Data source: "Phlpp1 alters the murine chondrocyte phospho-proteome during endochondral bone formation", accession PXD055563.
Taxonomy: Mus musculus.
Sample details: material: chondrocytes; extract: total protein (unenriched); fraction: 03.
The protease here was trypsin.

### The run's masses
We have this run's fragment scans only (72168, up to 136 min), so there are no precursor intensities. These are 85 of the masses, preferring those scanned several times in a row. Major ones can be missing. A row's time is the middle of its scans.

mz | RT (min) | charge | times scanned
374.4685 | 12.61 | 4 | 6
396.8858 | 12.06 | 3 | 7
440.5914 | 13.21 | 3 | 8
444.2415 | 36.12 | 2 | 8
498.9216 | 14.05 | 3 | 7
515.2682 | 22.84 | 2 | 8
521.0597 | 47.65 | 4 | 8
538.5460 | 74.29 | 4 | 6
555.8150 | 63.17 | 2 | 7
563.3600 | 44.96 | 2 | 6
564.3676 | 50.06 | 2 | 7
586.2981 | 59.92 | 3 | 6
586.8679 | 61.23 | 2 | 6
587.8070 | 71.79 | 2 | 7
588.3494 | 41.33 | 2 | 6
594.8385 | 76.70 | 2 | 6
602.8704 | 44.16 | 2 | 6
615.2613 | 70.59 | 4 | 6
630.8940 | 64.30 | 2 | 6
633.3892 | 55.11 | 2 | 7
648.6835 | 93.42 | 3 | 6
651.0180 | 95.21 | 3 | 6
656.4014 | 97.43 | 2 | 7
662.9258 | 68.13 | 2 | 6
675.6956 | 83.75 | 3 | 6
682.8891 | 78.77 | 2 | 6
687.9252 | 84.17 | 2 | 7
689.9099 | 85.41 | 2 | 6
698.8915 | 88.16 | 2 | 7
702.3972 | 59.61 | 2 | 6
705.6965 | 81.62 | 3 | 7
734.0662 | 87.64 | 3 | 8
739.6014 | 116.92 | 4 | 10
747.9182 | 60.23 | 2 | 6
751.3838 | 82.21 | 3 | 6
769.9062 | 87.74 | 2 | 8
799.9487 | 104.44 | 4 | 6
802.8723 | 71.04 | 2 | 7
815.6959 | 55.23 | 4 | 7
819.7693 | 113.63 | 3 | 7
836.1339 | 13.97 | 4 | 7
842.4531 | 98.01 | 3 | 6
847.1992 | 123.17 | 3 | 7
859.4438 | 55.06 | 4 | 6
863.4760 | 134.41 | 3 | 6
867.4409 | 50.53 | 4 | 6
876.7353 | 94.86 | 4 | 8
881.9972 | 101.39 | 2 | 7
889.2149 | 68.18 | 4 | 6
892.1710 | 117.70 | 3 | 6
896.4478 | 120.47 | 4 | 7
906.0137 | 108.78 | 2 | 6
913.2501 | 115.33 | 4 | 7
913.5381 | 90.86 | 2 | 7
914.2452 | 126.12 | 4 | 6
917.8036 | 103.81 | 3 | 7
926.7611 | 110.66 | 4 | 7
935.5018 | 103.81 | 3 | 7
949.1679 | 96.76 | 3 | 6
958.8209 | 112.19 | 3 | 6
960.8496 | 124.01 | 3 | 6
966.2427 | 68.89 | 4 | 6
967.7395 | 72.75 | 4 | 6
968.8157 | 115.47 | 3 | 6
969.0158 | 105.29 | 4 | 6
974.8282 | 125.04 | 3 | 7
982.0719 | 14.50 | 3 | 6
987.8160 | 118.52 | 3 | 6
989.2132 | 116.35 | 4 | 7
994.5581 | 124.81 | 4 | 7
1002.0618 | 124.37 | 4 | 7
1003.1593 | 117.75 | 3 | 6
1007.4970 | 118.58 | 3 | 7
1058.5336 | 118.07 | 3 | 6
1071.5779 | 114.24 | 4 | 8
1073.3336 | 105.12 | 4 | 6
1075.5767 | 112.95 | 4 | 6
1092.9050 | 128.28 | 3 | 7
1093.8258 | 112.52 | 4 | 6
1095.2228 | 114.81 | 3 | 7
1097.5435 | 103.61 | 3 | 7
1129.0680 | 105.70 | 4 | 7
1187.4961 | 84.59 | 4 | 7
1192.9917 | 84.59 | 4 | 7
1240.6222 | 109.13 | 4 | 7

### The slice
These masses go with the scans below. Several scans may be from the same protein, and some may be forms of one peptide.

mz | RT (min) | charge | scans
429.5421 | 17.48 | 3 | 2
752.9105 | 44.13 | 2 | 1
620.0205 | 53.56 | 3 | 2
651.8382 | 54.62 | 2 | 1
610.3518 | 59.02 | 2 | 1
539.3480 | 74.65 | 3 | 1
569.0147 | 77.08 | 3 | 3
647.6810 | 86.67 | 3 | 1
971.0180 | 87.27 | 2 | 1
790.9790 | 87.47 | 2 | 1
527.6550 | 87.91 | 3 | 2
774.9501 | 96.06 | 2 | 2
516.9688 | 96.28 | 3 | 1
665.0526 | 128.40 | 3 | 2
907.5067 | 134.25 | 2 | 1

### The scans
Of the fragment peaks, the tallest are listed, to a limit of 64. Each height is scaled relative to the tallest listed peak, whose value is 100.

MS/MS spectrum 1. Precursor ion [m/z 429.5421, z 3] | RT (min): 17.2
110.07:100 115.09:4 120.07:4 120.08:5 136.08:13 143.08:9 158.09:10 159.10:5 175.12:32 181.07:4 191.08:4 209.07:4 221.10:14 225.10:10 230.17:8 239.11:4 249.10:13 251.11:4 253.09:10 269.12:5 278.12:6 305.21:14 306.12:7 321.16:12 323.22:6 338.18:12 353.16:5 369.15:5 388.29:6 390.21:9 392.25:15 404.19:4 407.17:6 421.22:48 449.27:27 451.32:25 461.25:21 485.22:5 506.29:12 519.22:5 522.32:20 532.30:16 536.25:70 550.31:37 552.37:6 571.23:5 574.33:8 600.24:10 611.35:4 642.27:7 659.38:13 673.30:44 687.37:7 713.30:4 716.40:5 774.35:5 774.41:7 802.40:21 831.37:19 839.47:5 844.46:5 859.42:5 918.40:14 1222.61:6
Assignments:
- 175.12: y1+
- 338.18: y2+
- 485.22: y3+
- 600.24: y4+
- 369.15: y5++
- 392.25: b1+
- 449.27: b2+
- 550.31: b3+
- 687.37: b4+
- 802.40: b5+
- 158.09: y1-NH3+
- 321.16: y2-NH3+
- 421.22: y3-CH4SO+
- 536.25: y4-CH4SO+
- 673.30: y5-CH4SO+
- 774.35: y6-CH4SO+
- 831.37: y7-CH4SO+
- 532.30: b3-H2O+
- 522.32: a3+
- 659.38: a4+
- 774.41: a5+
- 221.10: int(TH-H2O)
- 225.10: int(HN[Deamidated]-CO)
- 239.11: int(TH)
- 253.09: int(HN[Deamidated])
- 110.07: H immonium
- 136.08: Y immonium
- 305.21: tag ion
Ranked matches: {"[TMTpro]-SGTHN[Deamidated]M[Oxidation]YR": "99%"}
Protein: Large ribosomal subunit protein eL20 (Rpl18a, P62717)

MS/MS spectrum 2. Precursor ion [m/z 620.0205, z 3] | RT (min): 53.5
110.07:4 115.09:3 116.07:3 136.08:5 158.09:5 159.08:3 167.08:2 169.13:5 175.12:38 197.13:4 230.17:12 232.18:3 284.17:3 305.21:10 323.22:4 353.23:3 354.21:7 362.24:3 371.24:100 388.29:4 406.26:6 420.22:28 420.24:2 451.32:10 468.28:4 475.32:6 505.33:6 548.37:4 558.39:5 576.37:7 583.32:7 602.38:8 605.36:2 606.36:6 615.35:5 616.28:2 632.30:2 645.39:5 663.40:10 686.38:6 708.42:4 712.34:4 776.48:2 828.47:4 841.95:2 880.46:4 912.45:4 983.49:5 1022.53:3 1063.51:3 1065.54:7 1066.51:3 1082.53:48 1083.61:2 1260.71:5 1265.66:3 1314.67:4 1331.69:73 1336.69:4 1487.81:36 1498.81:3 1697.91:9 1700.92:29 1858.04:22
Assignments:
- 175.12: y1+
- 371.24: y3+
- 583.32: y5+
- 406.26: b1+
- 505.33: b2+
- 576.37: b3+
- 663.40: b4+
- 776.48: b5+
- 1487.81: b12+
- 158.09: y1-NH3+
- 353.23: y3-H2O+
- 354.21: y3-NH3+
- 880.46: y8-NH3+
- 1065.54: y10-NH3+
- 1265.66: y12-NH3+
- 1336.69: y13-NH3+
- 645.39: b4-H2O+
- 548.37: a3+
- 1858.04: parent+
- 305.21: tag ion
Ranked matches: {"[TMTpro]-TVASLGQGTRPDPVR": "99%"}
Protein: Probable ATP-dependent RNA helicase DDX10 (Ddx10, Q80Y44)

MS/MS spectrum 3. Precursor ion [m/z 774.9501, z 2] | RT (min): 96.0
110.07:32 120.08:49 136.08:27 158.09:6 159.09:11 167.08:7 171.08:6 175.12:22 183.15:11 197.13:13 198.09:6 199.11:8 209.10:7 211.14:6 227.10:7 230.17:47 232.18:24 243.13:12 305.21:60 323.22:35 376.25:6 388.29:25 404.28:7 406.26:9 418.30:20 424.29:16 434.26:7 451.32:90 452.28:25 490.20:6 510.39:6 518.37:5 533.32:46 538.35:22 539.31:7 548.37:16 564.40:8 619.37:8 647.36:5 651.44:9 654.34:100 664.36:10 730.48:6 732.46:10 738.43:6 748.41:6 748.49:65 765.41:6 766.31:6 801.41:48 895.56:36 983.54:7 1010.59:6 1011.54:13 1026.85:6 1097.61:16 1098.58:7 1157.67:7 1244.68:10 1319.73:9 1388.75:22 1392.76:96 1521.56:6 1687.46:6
Assignments:
- 451.32: y1+
- 538.35: y2+
- 651.44: y3+
- 748.49: y4+
- 895.56: y5+
- 1010.59: y6+
- 1097.61: y7+
- 452.28: b1+
- 539.31: b2+
- 654.34: b3+
- 801.41: b4+
- 1011.54: b6+
- 1098.58: b7+
- 730.48: y4-H2O+
- 424.29: a1+
- 183.15: int(PL-CO)
- 211.14: int(PL)
- 120.08: F immonium
- 305.21: tag ion
Ranked matches: {"[TMTpro]-FSDFPLSK[TMTpro]": "99%"}
Protein: Probable ATP-dependent RNA helicase DDX10 (Ddx10, Q80Y44)

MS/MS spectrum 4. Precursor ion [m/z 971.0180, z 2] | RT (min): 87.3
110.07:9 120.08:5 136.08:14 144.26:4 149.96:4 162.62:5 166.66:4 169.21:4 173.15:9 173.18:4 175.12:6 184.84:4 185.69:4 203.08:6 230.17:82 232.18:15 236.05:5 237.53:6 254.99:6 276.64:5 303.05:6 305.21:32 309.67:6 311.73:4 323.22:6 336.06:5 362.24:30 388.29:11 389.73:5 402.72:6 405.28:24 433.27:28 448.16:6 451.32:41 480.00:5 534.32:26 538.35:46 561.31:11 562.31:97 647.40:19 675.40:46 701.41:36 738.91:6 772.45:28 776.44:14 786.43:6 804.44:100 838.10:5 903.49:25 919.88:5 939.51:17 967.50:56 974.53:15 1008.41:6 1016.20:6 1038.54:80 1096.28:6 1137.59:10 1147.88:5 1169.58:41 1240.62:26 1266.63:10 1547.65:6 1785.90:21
Assignments:
- 451.32: y1+
- 538.35: y2+
- 701.41: y3+
- 772.45: y4+
- 903.49: y5+
- 974.53: y6+
- 1137.59: y7+
- 1266.63: y8+
- 362.24: b1+
- 433.27: b2+
- 562.31: b3+
- 675.40: b4+
- 804.44: b5+
- 967.50: b6+
- 1038.54: b7+
- 1169.58: b8+
- 1240.62: b9+
- 786.43: b5-H2O+
- 405.28: a2+
- 534.32: a3+
- 647.40: a4+
- 776.44: a5+
- 939.51: a6+
- 203.08: int(AM)
- 136.08: Y immonium
- 305.21: tag ion
Ranked matches: {"[TMTpro]-GAEIEYAMAYSK[TMTpro]": "99%"}
Protein: Myeloid-derived growth factor (Mydgf, Q9CPT4)

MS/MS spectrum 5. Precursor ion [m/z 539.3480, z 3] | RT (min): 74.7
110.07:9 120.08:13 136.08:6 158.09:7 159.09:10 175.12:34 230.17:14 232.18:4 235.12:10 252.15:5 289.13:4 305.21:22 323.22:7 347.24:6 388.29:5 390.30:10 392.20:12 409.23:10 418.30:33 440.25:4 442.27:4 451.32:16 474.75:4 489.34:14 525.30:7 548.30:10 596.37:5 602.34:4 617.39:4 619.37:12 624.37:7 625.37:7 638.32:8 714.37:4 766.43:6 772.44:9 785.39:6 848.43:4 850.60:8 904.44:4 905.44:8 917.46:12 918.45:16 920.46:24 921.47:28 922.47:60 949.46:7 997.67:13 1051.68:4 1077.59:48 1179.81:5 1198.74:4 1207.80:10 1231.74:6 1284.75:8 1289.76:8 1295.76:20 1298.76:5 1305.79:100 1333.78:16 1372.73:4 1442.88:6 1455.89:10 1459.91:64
Assignments:
- 175.12: y1+
- 409.23: y3+
- 619.37: y5+
- 766.43: y6+
- 1198.74: y7+
- 418.30: b1+
- 850.60: b2+
- 997.67: b3+
- 1207.80: b5+
- 158.09: y1-NH3+
- 392.20: y3-NH3+
- 602.34: y5-NH3+
- 390.30: a1+
- 1179.81: a5+
- 110.07: H immonium
- 120.08: F immonium
- 305.21: tag ion
Ranked matches: {"[TMTpro]-IK[TMTpro]FPLPHR": "99%"}
Protein: Large ribosomal subunit protein eL20 (Rpl18a, P62717)

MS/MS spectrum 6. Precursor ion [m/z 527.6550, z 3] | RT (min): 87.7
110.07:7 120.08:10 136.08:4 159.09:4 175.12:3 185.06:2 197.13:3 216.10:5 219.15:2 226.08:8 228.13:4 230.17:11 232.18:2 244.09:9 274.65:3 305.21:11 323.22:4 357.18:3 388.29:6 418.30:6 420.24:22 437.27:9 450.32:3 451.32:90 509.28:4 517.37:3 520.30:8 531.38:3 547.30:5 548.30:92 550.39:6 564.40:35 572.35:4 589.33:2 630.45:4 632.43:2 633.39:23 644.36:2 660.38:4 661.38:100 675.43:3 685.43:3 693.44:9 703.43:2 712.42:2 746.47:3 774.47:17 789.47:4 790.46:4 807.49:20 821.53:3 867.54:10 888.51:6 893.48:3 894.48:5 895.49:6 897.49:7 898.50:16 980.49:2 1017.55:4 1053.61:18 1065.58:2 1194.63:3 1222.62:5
Assignments:
- 451.32: y1+
- 564.40: y2+
- 693.44: y3+
- 807.49: y4+
- 420.24: b1+
- 548.30: b2+
- 661.38: b3+
- 774.47: b4+
- 888.51: b5+
- 1017.55: b6+
- 675.43: y3-H2O+
- 790.46: y4-NH3+
- 644.36: b3-NH3+
- 520.30: a2+
- 633.39: a3+
- 746.47: a4+
- 216.10: int(NE-CO)
- 226.08: int(NE-H2O)
- 228.13: int(IN)
- 244.09: int(NE)
- 357.18: int(INE)
- 305.21: tag ion
Ranked matches: {"[TMTpro]-DQLINELK[TMTpro]": "99%"}
Protein: Golgin subfamily A member 3 (Golga3, P55937)

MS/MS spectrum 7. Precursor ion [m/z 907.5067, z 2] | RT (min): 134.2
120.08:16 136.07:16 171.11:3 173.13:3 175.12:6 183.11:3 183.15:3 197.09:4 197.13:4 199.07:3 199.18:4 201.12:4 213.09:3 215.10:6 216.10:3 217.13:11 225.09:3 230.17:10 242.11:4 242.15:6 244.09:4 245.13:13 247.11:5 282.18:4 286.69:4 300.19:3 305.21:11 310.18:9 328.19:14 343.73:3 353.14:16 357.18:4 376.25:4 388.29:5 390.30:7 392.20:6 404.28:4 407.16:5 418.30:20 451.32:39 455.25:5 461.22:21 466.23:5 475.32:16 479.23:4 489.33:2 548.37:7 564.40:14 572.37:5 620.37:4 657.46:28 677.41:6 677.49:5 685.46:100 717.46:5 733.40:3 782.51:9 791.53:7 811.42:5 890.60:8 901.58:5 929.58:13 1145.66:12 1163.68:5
Assignments:
- 418.30: b1+
- 475.32: b2+
- 572.37: b3+
- 685.46: b4+
- 782.51: b5+
- 929.58: b6+
- 1163.68: b8+
- 407.16: y3-H2O+
- 1145.66: b8-H2O+
- 390.30: a1+
- 657.46: a4+
- 901.58: a6+
- 392.20: int(PFF)
- 479.23: int(PFFS)
- 120.08: F immonium
- 136.07: Y immonium
- 305.21: tag ion
Ranked matches: {"[TMTpro]-LGPIPFFSLLQYD": "98%"}
Protein: Adenine phosphoribosyltransferase (Aprt, P08030)

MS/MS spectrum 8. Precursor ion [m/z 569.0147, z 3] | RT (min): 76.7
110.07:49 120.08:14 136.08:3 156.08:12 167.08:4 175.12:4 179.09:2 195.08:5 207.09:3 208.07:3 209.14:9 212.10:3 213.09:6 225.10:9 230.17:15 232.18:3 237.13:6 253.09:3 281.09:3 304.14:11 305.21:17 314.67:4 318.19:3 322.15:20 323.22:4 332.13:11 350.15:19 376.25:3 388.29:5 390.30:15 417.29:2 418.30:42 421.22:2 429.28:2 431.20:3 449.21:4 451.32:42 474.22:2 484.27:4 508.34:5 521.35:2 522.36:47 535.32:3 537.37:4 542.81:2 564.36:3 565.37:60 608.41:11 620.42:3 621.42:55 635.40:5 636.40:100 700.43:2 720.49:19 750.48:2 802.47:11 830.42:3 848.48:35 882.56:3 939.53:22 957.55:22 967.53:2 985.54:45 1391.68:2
Assignments:
- 451.32: y1+
- 522.36: y2+
- 621.42: y3+
- 720.49: y4+
- 429.28: y5++
- 535.32: y7++
- 418.30: b1+
- 565.37: b2+
- 636.40: b3+
- 848.48: b5+
- 985.54: b6+
- 542.81: b7++
- 967.53: b6-H2O+
- 484.27: b6-H2O++
- 390.30: a1+
- 537.37: a2+
- 608.41: a3+
- 957.55: a6+
- 209.14: int(HV-CO)
- 213.09: int(PN[Deamidated])
- 225.10: int(N[Deamidated]H-CO)
- 237.13: int(HV)
- 253.09: int(N[Deamidated]H)
- 350.15: int(PN[Deamidated]H)
- 449.21: int(PN[Deamidated]HV)
- 110.07: H immonium
- 120.08: F immonium
- 305.21: tag ion
Ranked matches: {"[TMTpro]-IFAPN[Deamidated]HVVAK[TMTpro]": "98%"}
Protein: Large ribosomal subunit protein eL20 (Rpl18a, P62717)

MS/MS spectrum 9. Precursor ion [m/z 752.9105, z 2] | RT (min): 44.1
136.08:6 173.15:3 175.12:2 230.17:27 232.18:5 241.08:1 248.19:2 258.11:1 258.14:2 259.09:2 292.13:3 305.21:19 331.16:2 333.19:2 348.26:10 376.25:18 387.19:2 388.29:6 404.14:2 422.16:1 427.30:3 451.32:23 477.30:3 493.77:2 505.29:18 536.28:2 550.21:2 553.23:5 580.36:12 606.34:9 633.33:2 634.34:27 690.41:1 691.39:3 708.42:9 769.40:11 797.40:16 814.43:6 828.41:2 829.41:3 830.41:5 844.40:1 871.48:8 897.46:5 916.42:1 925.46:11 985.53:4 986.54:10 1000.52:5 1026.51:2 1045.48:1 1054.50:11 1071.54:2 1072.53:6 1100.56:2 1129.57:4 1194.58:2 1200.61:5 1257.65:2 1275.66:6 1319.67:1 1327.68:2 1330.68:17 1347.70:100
Assignments:
- 451.32: y1+
- 580.36: y2+
- 708.42: y3+
- 871.48: y4+
- 1000.52: y5+
- 1129.57: y6+
- 376.25: b1+
- 505.29: b2+
- 634.34: b3+
- 797.40: b4+
- 925.46: b5+
- 1054.50: b6+
- 690.41: y3-H2O+
- 691.39: y3-NH3+
- 348.26: a1+
- 477.30: a2+
- 606.34: a3+
- 769.40: a4+
- 897.46: a5+
- 1026.51: a6+
- 241.08: int(EE-H2O)
- 258.11: int(QE)
- 259.09: int(EE)
- 292.13: int(YQ)
- 404.14: int(EEY-H2O)
- 422.16: int(EEY)
- 550.21: int(EEYQ)
- 136.08: Y immonium
- 305.21: tag ion
Ranked matches: {"[TMTpro]-AEEYQEK[TMTpro]": "99%"}
Protein: N-terminal kinase-like protein (Scyl1, Q9EQC5)

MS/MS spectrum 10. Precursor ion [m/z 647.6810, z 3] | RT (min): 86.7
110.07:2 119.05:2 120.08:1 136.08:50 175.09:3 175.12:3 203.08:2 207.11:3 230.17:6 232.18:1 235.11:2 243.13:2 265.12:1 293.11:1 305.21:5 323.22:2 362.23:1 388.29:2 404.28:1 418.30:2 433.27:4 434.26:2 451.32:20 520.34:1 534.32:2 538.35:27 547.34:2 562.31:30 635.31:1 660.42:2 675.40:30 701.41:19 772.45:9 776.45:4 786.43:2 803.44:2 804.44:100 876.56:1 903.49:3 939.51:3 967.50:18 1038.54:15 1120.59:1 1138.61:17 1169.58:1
Same neutral mass as scan 4, at another charge. Shared peaks include scan 4's b6+, b7+, b8+, y1+, y2+, y3+, y4+ and y5+.
Assignments:
- 451.32: y1+
- 538.35: y2+
- 701.41: y3+
- 772.45: y4+
- 903.49: y5+
- 362.23: b1+
- 433.27: b2+
- 562.31: b3+
- 675.40: b4+
- 804.44: b5+
- 967.50: b6+
- 1038.54: b7+
- 1169.58: b8+
- 520.34: y2-H2O+
- 786.43: b5-H2O+
- 534.32: a3+
- 776.45: a5+
- 939.51: a6+
- 175.09: int(AM-CO)
- 203.08: int(AM)
- 207.11: int(YA-CO)
- 235.11: int(YA)
- 243.13: int(EI)
- 265.12: int(EY-CO)
- 293.11: int(EY)
- 136.08: Y immonium
- 305.21: tag ion
Ranked matches: {"[TMTpro]-GAEIEYAMAYSK[TMTpro]": "99%"}
Protein: Myeloid-derived growth factor (Mydgf, Q9CPT4)

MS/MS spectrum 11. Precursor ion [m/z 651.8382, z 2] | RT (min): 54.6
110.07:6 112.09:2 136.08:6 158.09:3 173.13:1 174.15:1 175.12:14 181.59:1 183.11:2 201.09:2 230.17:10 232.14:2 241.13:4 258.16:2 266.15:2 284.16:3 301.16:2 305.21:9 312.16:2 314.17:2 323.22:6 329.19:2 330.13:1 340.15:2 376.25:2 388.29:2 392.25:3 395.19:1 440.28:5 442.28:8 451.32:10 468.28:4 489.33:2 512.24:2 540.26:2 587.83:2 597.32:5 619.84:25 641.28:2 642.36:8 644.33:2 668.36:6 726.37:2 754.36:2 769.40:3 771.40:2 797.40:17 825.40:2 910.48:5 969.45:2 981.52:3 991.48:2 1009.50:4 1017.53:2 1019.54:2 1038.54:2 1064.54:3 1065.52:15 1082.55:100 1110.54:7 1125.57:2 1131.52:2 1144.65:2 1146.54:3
Assignments:
- 175.12: y1+
- 468.28: b1+
- 597.32: b2+
- 668.36: b3+
- 797.40: b4+
- 910.48: b5+
- 981.52: b6+
- 158.09: y1-NH3+
- 258.16: y2-CH4SO+
- 329.19: y3-CH4SO+
- 442.28: y4-CH4SO+
- 642.36: y6-CH4SO+
- 771.40: y7-CH4SO+
- 1110.54: b7-H2O+
- 440.28: a1+
- 769.40: a4+
- 619.84: parent-CH4SO++
- 314.17: int(AEL)
- 330.13: int(EAE)
- 112.09: R-NH3 immonium
- 136.08: Y immonium
- 305.21: tag ion
Ranked matches: {"[TMTpro]-YEAELAM[Oxidation]R": "99%"}

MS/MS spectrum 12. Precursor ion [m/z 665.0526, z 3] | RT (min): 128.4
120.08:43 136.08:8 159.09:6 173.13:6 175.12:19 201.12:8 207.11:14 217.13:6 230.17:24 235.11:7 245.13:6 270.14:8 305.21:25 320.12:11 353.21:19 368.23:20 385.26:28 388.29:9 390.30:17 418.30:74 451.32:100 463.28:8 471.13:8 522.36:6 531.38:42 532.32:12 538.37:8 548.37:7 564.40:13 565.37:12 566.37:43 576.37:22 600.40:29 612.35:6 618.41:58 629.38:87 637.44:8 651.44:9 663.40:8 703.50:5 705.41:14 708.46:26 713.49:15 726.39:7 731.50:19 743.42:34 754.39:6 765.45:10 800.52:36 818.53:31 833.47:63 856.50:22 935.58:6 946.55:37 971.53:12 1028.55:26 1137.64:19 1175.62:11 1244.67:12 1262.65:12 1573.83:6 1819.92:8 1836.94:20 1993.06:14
Assignments:
- 175.12: y1+
- 385.26: y3+
- 532.32: y4+
- 629.38: y5+
- 743.42: y6+
- 856.50: y7+
- 971.53: y8+
- 1028.55: y9+
- 1175.62: y10+
- 1262.65: y11+
- 418.30: b1+
- 531.38: b2+
- 618.41: b3+
- 731.50: b4+
- 818.53: b5+
- 1137.64: b8+
- 368.23: y3-NH3+
- 612.35: y5-NH3+
- 726.39: y6-NH3+
- 600.40: b3-H2O+
- 713.49: b4-H2O+
- 800.52: b5-H2O+
- 390.30: a1+
- 703.50: a4+
- 173.13: int(IS-CO)
- 201.12: int(IS)
- 207.11: int(SF-CO)
- 217.13: int(PF-CO)
- 235.11: int(SF)
- 245.13: int(PF)
- 320.12: int(FGD)
- 120.08: F immonium
- 305.21: tag ion
Ranked matches: {"[TMTpro]-LISISFGDLNPFPLR": "99%"}
Protein: TBC1 domain family member 2B (Tbc1d2b, Q3U0J8)

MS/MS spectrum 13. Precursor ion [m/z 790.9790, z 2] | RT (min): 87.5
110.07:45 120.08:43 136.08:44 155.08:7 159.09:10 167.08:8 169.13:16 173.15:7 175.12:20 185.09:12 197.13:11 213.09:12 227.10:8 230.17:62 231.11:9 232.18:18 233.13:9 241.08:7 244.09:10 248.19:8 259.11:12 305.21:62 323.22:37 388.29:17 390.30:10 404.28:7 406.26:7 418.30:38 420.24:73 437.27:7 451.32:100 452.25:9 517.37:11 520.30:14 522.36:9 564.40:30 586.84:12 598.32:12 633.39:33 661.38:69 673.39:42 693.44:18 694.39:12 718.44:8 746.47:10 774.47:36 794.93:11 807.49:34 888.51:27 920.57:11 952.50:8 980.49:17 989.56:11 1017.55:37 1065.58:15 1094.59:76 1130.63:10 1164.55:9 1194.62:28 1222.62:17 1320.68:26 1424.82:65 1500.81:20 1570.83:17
The same neutral mass as scan 6, at another charge and at about the same time. Shared peaks include that scan's b3+, b4+, b5+, b6+, y1+, y2+, y3+ and y4+.
Assignments:
- 451.32: y1+
- 564.40: y2+
- 693.44: y3+
- 807.49: y4+
- 920.57: y5+
- 420.24: b1+
- 661.38: b3+
- 774.47: b4+
- 888.51: b5+
- 1017.55: b6+
- 1130.63: b7+
- 520.30: a2+
- 633.39: a3+
- 746.47: a4+
- 989.56: a6+
- 305.21: tag ion
Ranked matches: {"[TMTpro]-DQLINELK[TMTpro]": "99%"}
Protein: Golgin subfamily A member 3 (Golga3, P55937)

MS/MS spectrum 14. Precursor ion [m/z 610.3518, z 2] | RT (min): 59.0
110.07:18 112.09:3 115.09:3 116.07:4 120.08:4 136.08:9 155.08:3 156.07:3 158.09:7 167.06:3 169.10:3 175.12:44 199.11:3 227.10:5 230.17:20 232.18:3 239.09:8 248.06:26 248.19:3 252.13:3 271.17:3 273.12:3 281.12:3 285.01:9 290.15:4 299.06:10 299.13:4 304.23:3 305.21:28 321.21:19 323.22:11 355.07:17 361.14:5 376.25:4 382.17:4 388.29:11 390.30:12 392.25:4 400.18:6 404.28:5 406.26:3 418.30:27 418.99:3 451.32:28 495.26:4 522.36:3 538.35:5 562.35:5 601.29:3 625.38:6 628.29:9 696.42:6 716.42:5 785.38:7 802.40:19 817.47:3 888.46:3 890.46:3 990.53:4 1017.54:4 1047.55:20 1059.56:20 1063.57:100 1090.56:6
Assignments:
- 175.12: y1+
- 290.15: y2+
- 802.40: y7+
- 418.30: b1+
- 716.42: b4+
- 817.47: b5+
- 158.09: y1-NH3+
- 273.12: y2-NH3+
- 601.29: y5-NH3+
- 785.38: y7-NH3+
- 390.30: a1+
- 281.12: int(PSN-H2O)
- 299.13: int(PSN)
- 400.18: int(PSNT)
- 628.29: int(PSNTLD)
- 112.09: R-NH3 immonium
- 305.21: tag ion
Ranked matches: {"[TMTpro]-LPSNTLDR": "99%"}
Protein: DNA-dependent protein kinase catalytic subunit (Prkdc, P97313)

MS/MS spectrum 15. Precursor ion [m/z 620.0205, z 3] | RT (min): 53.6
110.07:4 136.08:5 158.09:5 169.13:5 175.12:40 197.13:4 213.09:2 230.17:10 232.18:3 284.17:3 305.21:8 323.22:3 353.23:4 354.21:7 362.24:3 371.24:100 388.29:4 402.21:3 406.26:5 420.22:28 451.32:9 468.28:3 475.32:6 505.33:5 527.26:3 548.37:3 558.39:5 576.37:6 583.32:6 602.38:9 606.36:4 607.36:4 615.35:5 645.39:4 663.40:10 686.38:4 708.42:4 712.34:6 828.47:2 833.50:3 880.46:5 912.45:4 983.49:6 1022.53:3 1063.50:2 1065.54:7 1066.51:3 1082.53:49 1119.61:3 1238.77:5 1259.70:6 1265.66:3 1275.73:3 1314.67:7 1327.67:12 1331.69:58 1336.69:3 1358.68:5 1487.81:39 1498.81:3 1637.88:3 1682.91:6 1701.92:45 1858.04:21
Same precursor as scan 2 and at about the same time. The peaks in common include that scan's b1+, b2+, b3+, b4+, b12+, y1+, y3+ and y5+.
Assignments:
- 175.12: y1+
- 371.24: y3+
- 583.32: y5+
- 406.26: b1+
- 505.33: b2+
- 576.37: b3+
- 663.40: b4+
- 833.50: b6+
- 1275.73: b10+
- 1487.81: b12+
- 158.09: y1-NH3+
- 353.23: y3-H2O+
- 354.21: y3-NH3+
- 880.46: y8-NH3+
- 1065.54: y10-NH3+
- 1265.66: y12-NH3+
- 1336.69: y13-NH3+
- 645.39: b4-H2O+
- 548.37: a3+
- 1858.04: parent+
- 305.21: tag ion
Ranked matches: {"[TMTpro]-TVASLGQGTRPDPVR": "99%"}
Protein: Probable ATP-dependent RNA helicase DDX10 (Ddx10, Q80Y44)

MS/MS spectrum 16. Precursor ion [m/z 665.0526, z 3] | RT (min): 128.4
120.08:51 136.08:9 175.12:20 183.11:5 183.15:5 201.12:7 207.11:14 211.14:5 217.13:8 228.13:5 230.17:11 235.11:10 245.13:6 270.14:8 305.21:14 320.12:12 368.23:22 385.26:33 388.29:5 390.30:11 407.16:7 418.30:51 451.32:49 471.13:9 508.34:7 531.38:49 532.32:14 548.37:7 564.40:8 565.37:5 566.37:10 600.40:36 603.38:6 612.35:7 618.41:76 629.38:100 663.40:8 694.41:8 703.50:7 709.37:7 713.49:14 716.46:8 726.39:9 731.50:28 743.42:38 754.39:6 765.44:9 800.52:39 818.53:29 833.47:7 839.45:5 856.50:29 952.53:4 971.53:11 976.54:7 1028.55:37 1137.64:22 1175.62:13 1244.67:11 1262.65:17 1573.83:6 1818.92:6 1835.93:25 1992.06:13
Same precursor as scan 12 and at about the same time. Shared peaks include that scan's y4+, y5+, y6+, y7+, y8+, y9+, y10+ and y11+.
Assignments:
- 175.12: y1+
- 385.26: y3+
- 532.32: y4+
- 629.38: y5+
- 743.42: y6+
- 856.50: y7+
- 971.53: y8+
- 1028.55: y9+
- 1175.62: y10+
- 1262.65: y11+
- 418.30: b1+
- 531.38: b2+
- 618.41: b3+
- 731.50: b4+
- 818.53: b5+
- 1137.64: b8+
- 368.23: y3-NH3+
- 612.35: y5-NH3+
- 726.39: y6-NH3+
- 600.40: b3-H2O+
- 713.49: b4-H2O+
- 800.52: b5-H2O+
- 390.30: a1+
- 703.50: a4+
- 183.11: int(IS-H2O)
- 183.15: int(PL-CO)
- 201.12: int(IS)
- 207.11: int(SF-CO)
- 211.14: int(PL)
- 217.13: int(PF-CO)
- 228.13: int(LN)
- 235.11: int(SF)
- 245.13: int(PF)
- 320.12: int(FGD)
- 407.16: int(SFGD)
- 120.08: F immonium
- 305.21: tag ion
Ranked matches: {"[TMTpro]-LISISFGDLNPFPLR": "99%"}
Protein: TBC1 domain family member 2B (Tbc1d2b, Q3U0J8)

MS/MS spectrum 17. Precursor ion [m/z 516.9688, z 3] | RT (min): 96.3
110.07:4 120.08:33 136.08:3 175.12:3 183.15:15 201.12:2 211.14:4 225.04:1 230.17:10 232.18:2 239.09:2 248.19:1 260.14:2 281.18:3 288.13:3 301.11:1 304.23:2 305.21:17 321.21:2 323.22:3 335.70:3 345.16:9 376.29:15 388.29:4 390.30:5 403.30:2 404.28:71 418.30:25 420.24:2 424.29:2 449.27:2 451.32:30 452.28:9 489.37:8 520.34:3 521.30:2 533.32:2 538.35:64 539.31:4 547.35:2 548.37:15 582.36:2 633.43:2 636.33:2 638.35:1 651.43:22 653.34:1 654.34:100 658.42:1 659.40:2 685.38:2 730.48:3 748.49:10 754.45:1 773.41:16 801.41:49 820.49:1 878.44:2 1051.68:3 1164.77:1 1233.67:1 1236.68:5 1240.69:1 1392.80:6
The same neutral mass as scan 3, in a different charge state and at about the same time. Recurring here: scan 3's b1+, b2+, b3+, b4+, y1+, y2+, y3+ and y4+.
Assignments:
- 451.32: y1+
- 538.35: y2+
- 651.43: y3+
- 748.49: y4+
- 452.28: b1+
- 539.31: b2+
- 654.34: b3+
- 801.41: b4+
- 520.34: y2-H2O+
- 633.43: y3-H2O+
- 730.48: y4-H2O+
- 521.30: b2-H2O+
- 636.33: b3-H2O+
- 424.29: a1+
- 773.41: a4+
- 183.15: int(PL-CO)
- 201.12: int(LS)
- 211.14: int(PL)
- 120.08: F immonium
- 305.21: tag ion
Ranked matches: {"[TMTpro]-FSDFPLSK[TMTpro]": "99%"}
Protein: Probable ATP-dependent RNA helicase DDX10 (Ddx10, Q80Y44)

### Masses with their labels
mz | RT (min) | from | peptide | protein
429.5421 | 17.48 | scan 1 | [TMTpro]-SGTHN[Deamidated]M[Oxidation]YR | Rpl18a
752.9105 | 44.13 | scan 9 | [TMTpro]-AEEYQEK[TMTpro] | Scyl1
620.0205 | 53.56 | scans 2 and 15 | [TMTpro]-TVASLGQGTRPDPVR | Ddx10
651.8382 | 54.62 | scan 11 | [TMTpro]-YEAELAM[Oxidation]R | -
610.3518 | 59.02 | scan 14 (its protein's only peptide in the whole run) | [TMTpro]-LPSNTLDR | Prkdc (rests on one peptide)
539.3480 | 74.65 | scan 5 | [TMTpro]-IK[TMTpro]FPLPHR | Rpl18a
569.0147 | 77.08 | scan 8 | [TMTpro]-IFAPN[Deamidated]HVVAK[TMTpro] | Rpl18a
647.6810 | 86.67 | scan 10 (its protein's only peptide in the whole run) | [TMTpro]-GAEIEYAMAYSK[TMTpro] | Mydgf (rests on one peptide)
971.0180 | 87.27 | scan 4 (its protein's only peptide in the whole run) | [TMTpro]-GAEIEYAMAYSK[TMTpro] | Mydgf (rests on one peptide)
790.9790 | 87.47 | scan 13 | [TMTpro]-DQLINELK[TMTpro] | Golga3
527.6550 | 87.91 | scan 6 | [TMTpro]-DQLINELK[TMTpro] | Golga3
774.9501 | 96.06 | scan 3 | [TMTpro]-FSDFPLSK[TMTpro] | Ddx10
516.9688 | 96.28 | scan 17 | [TMTpro]-FSDFPLSK[TMTpro] | Ddx10
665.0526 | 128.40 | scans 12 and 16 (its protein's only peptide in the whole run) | [TMTpro]-LISISFGDLNPFPLR | Tbc1d2b (rests on one peptide)
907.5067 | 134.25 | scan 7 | [TMTpro]-LGPIPFFSLLQYD | Aprt

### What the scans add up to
- Scans 1, 5 and 8: 3 peptides of Large ribosomal subunit protein eL20 (Rpl18a, P62717). These scans cover residues 32-41, 88-95 and 150-157 of its 176 residues.
- Scans 2, 3, 15 and 17: 2 peptides of Probable ATP-dependent RNA helicase DDX10 (Ddx10, Q80Y44). These scans cover residues 4-18 and 71-78 of its 875 residues.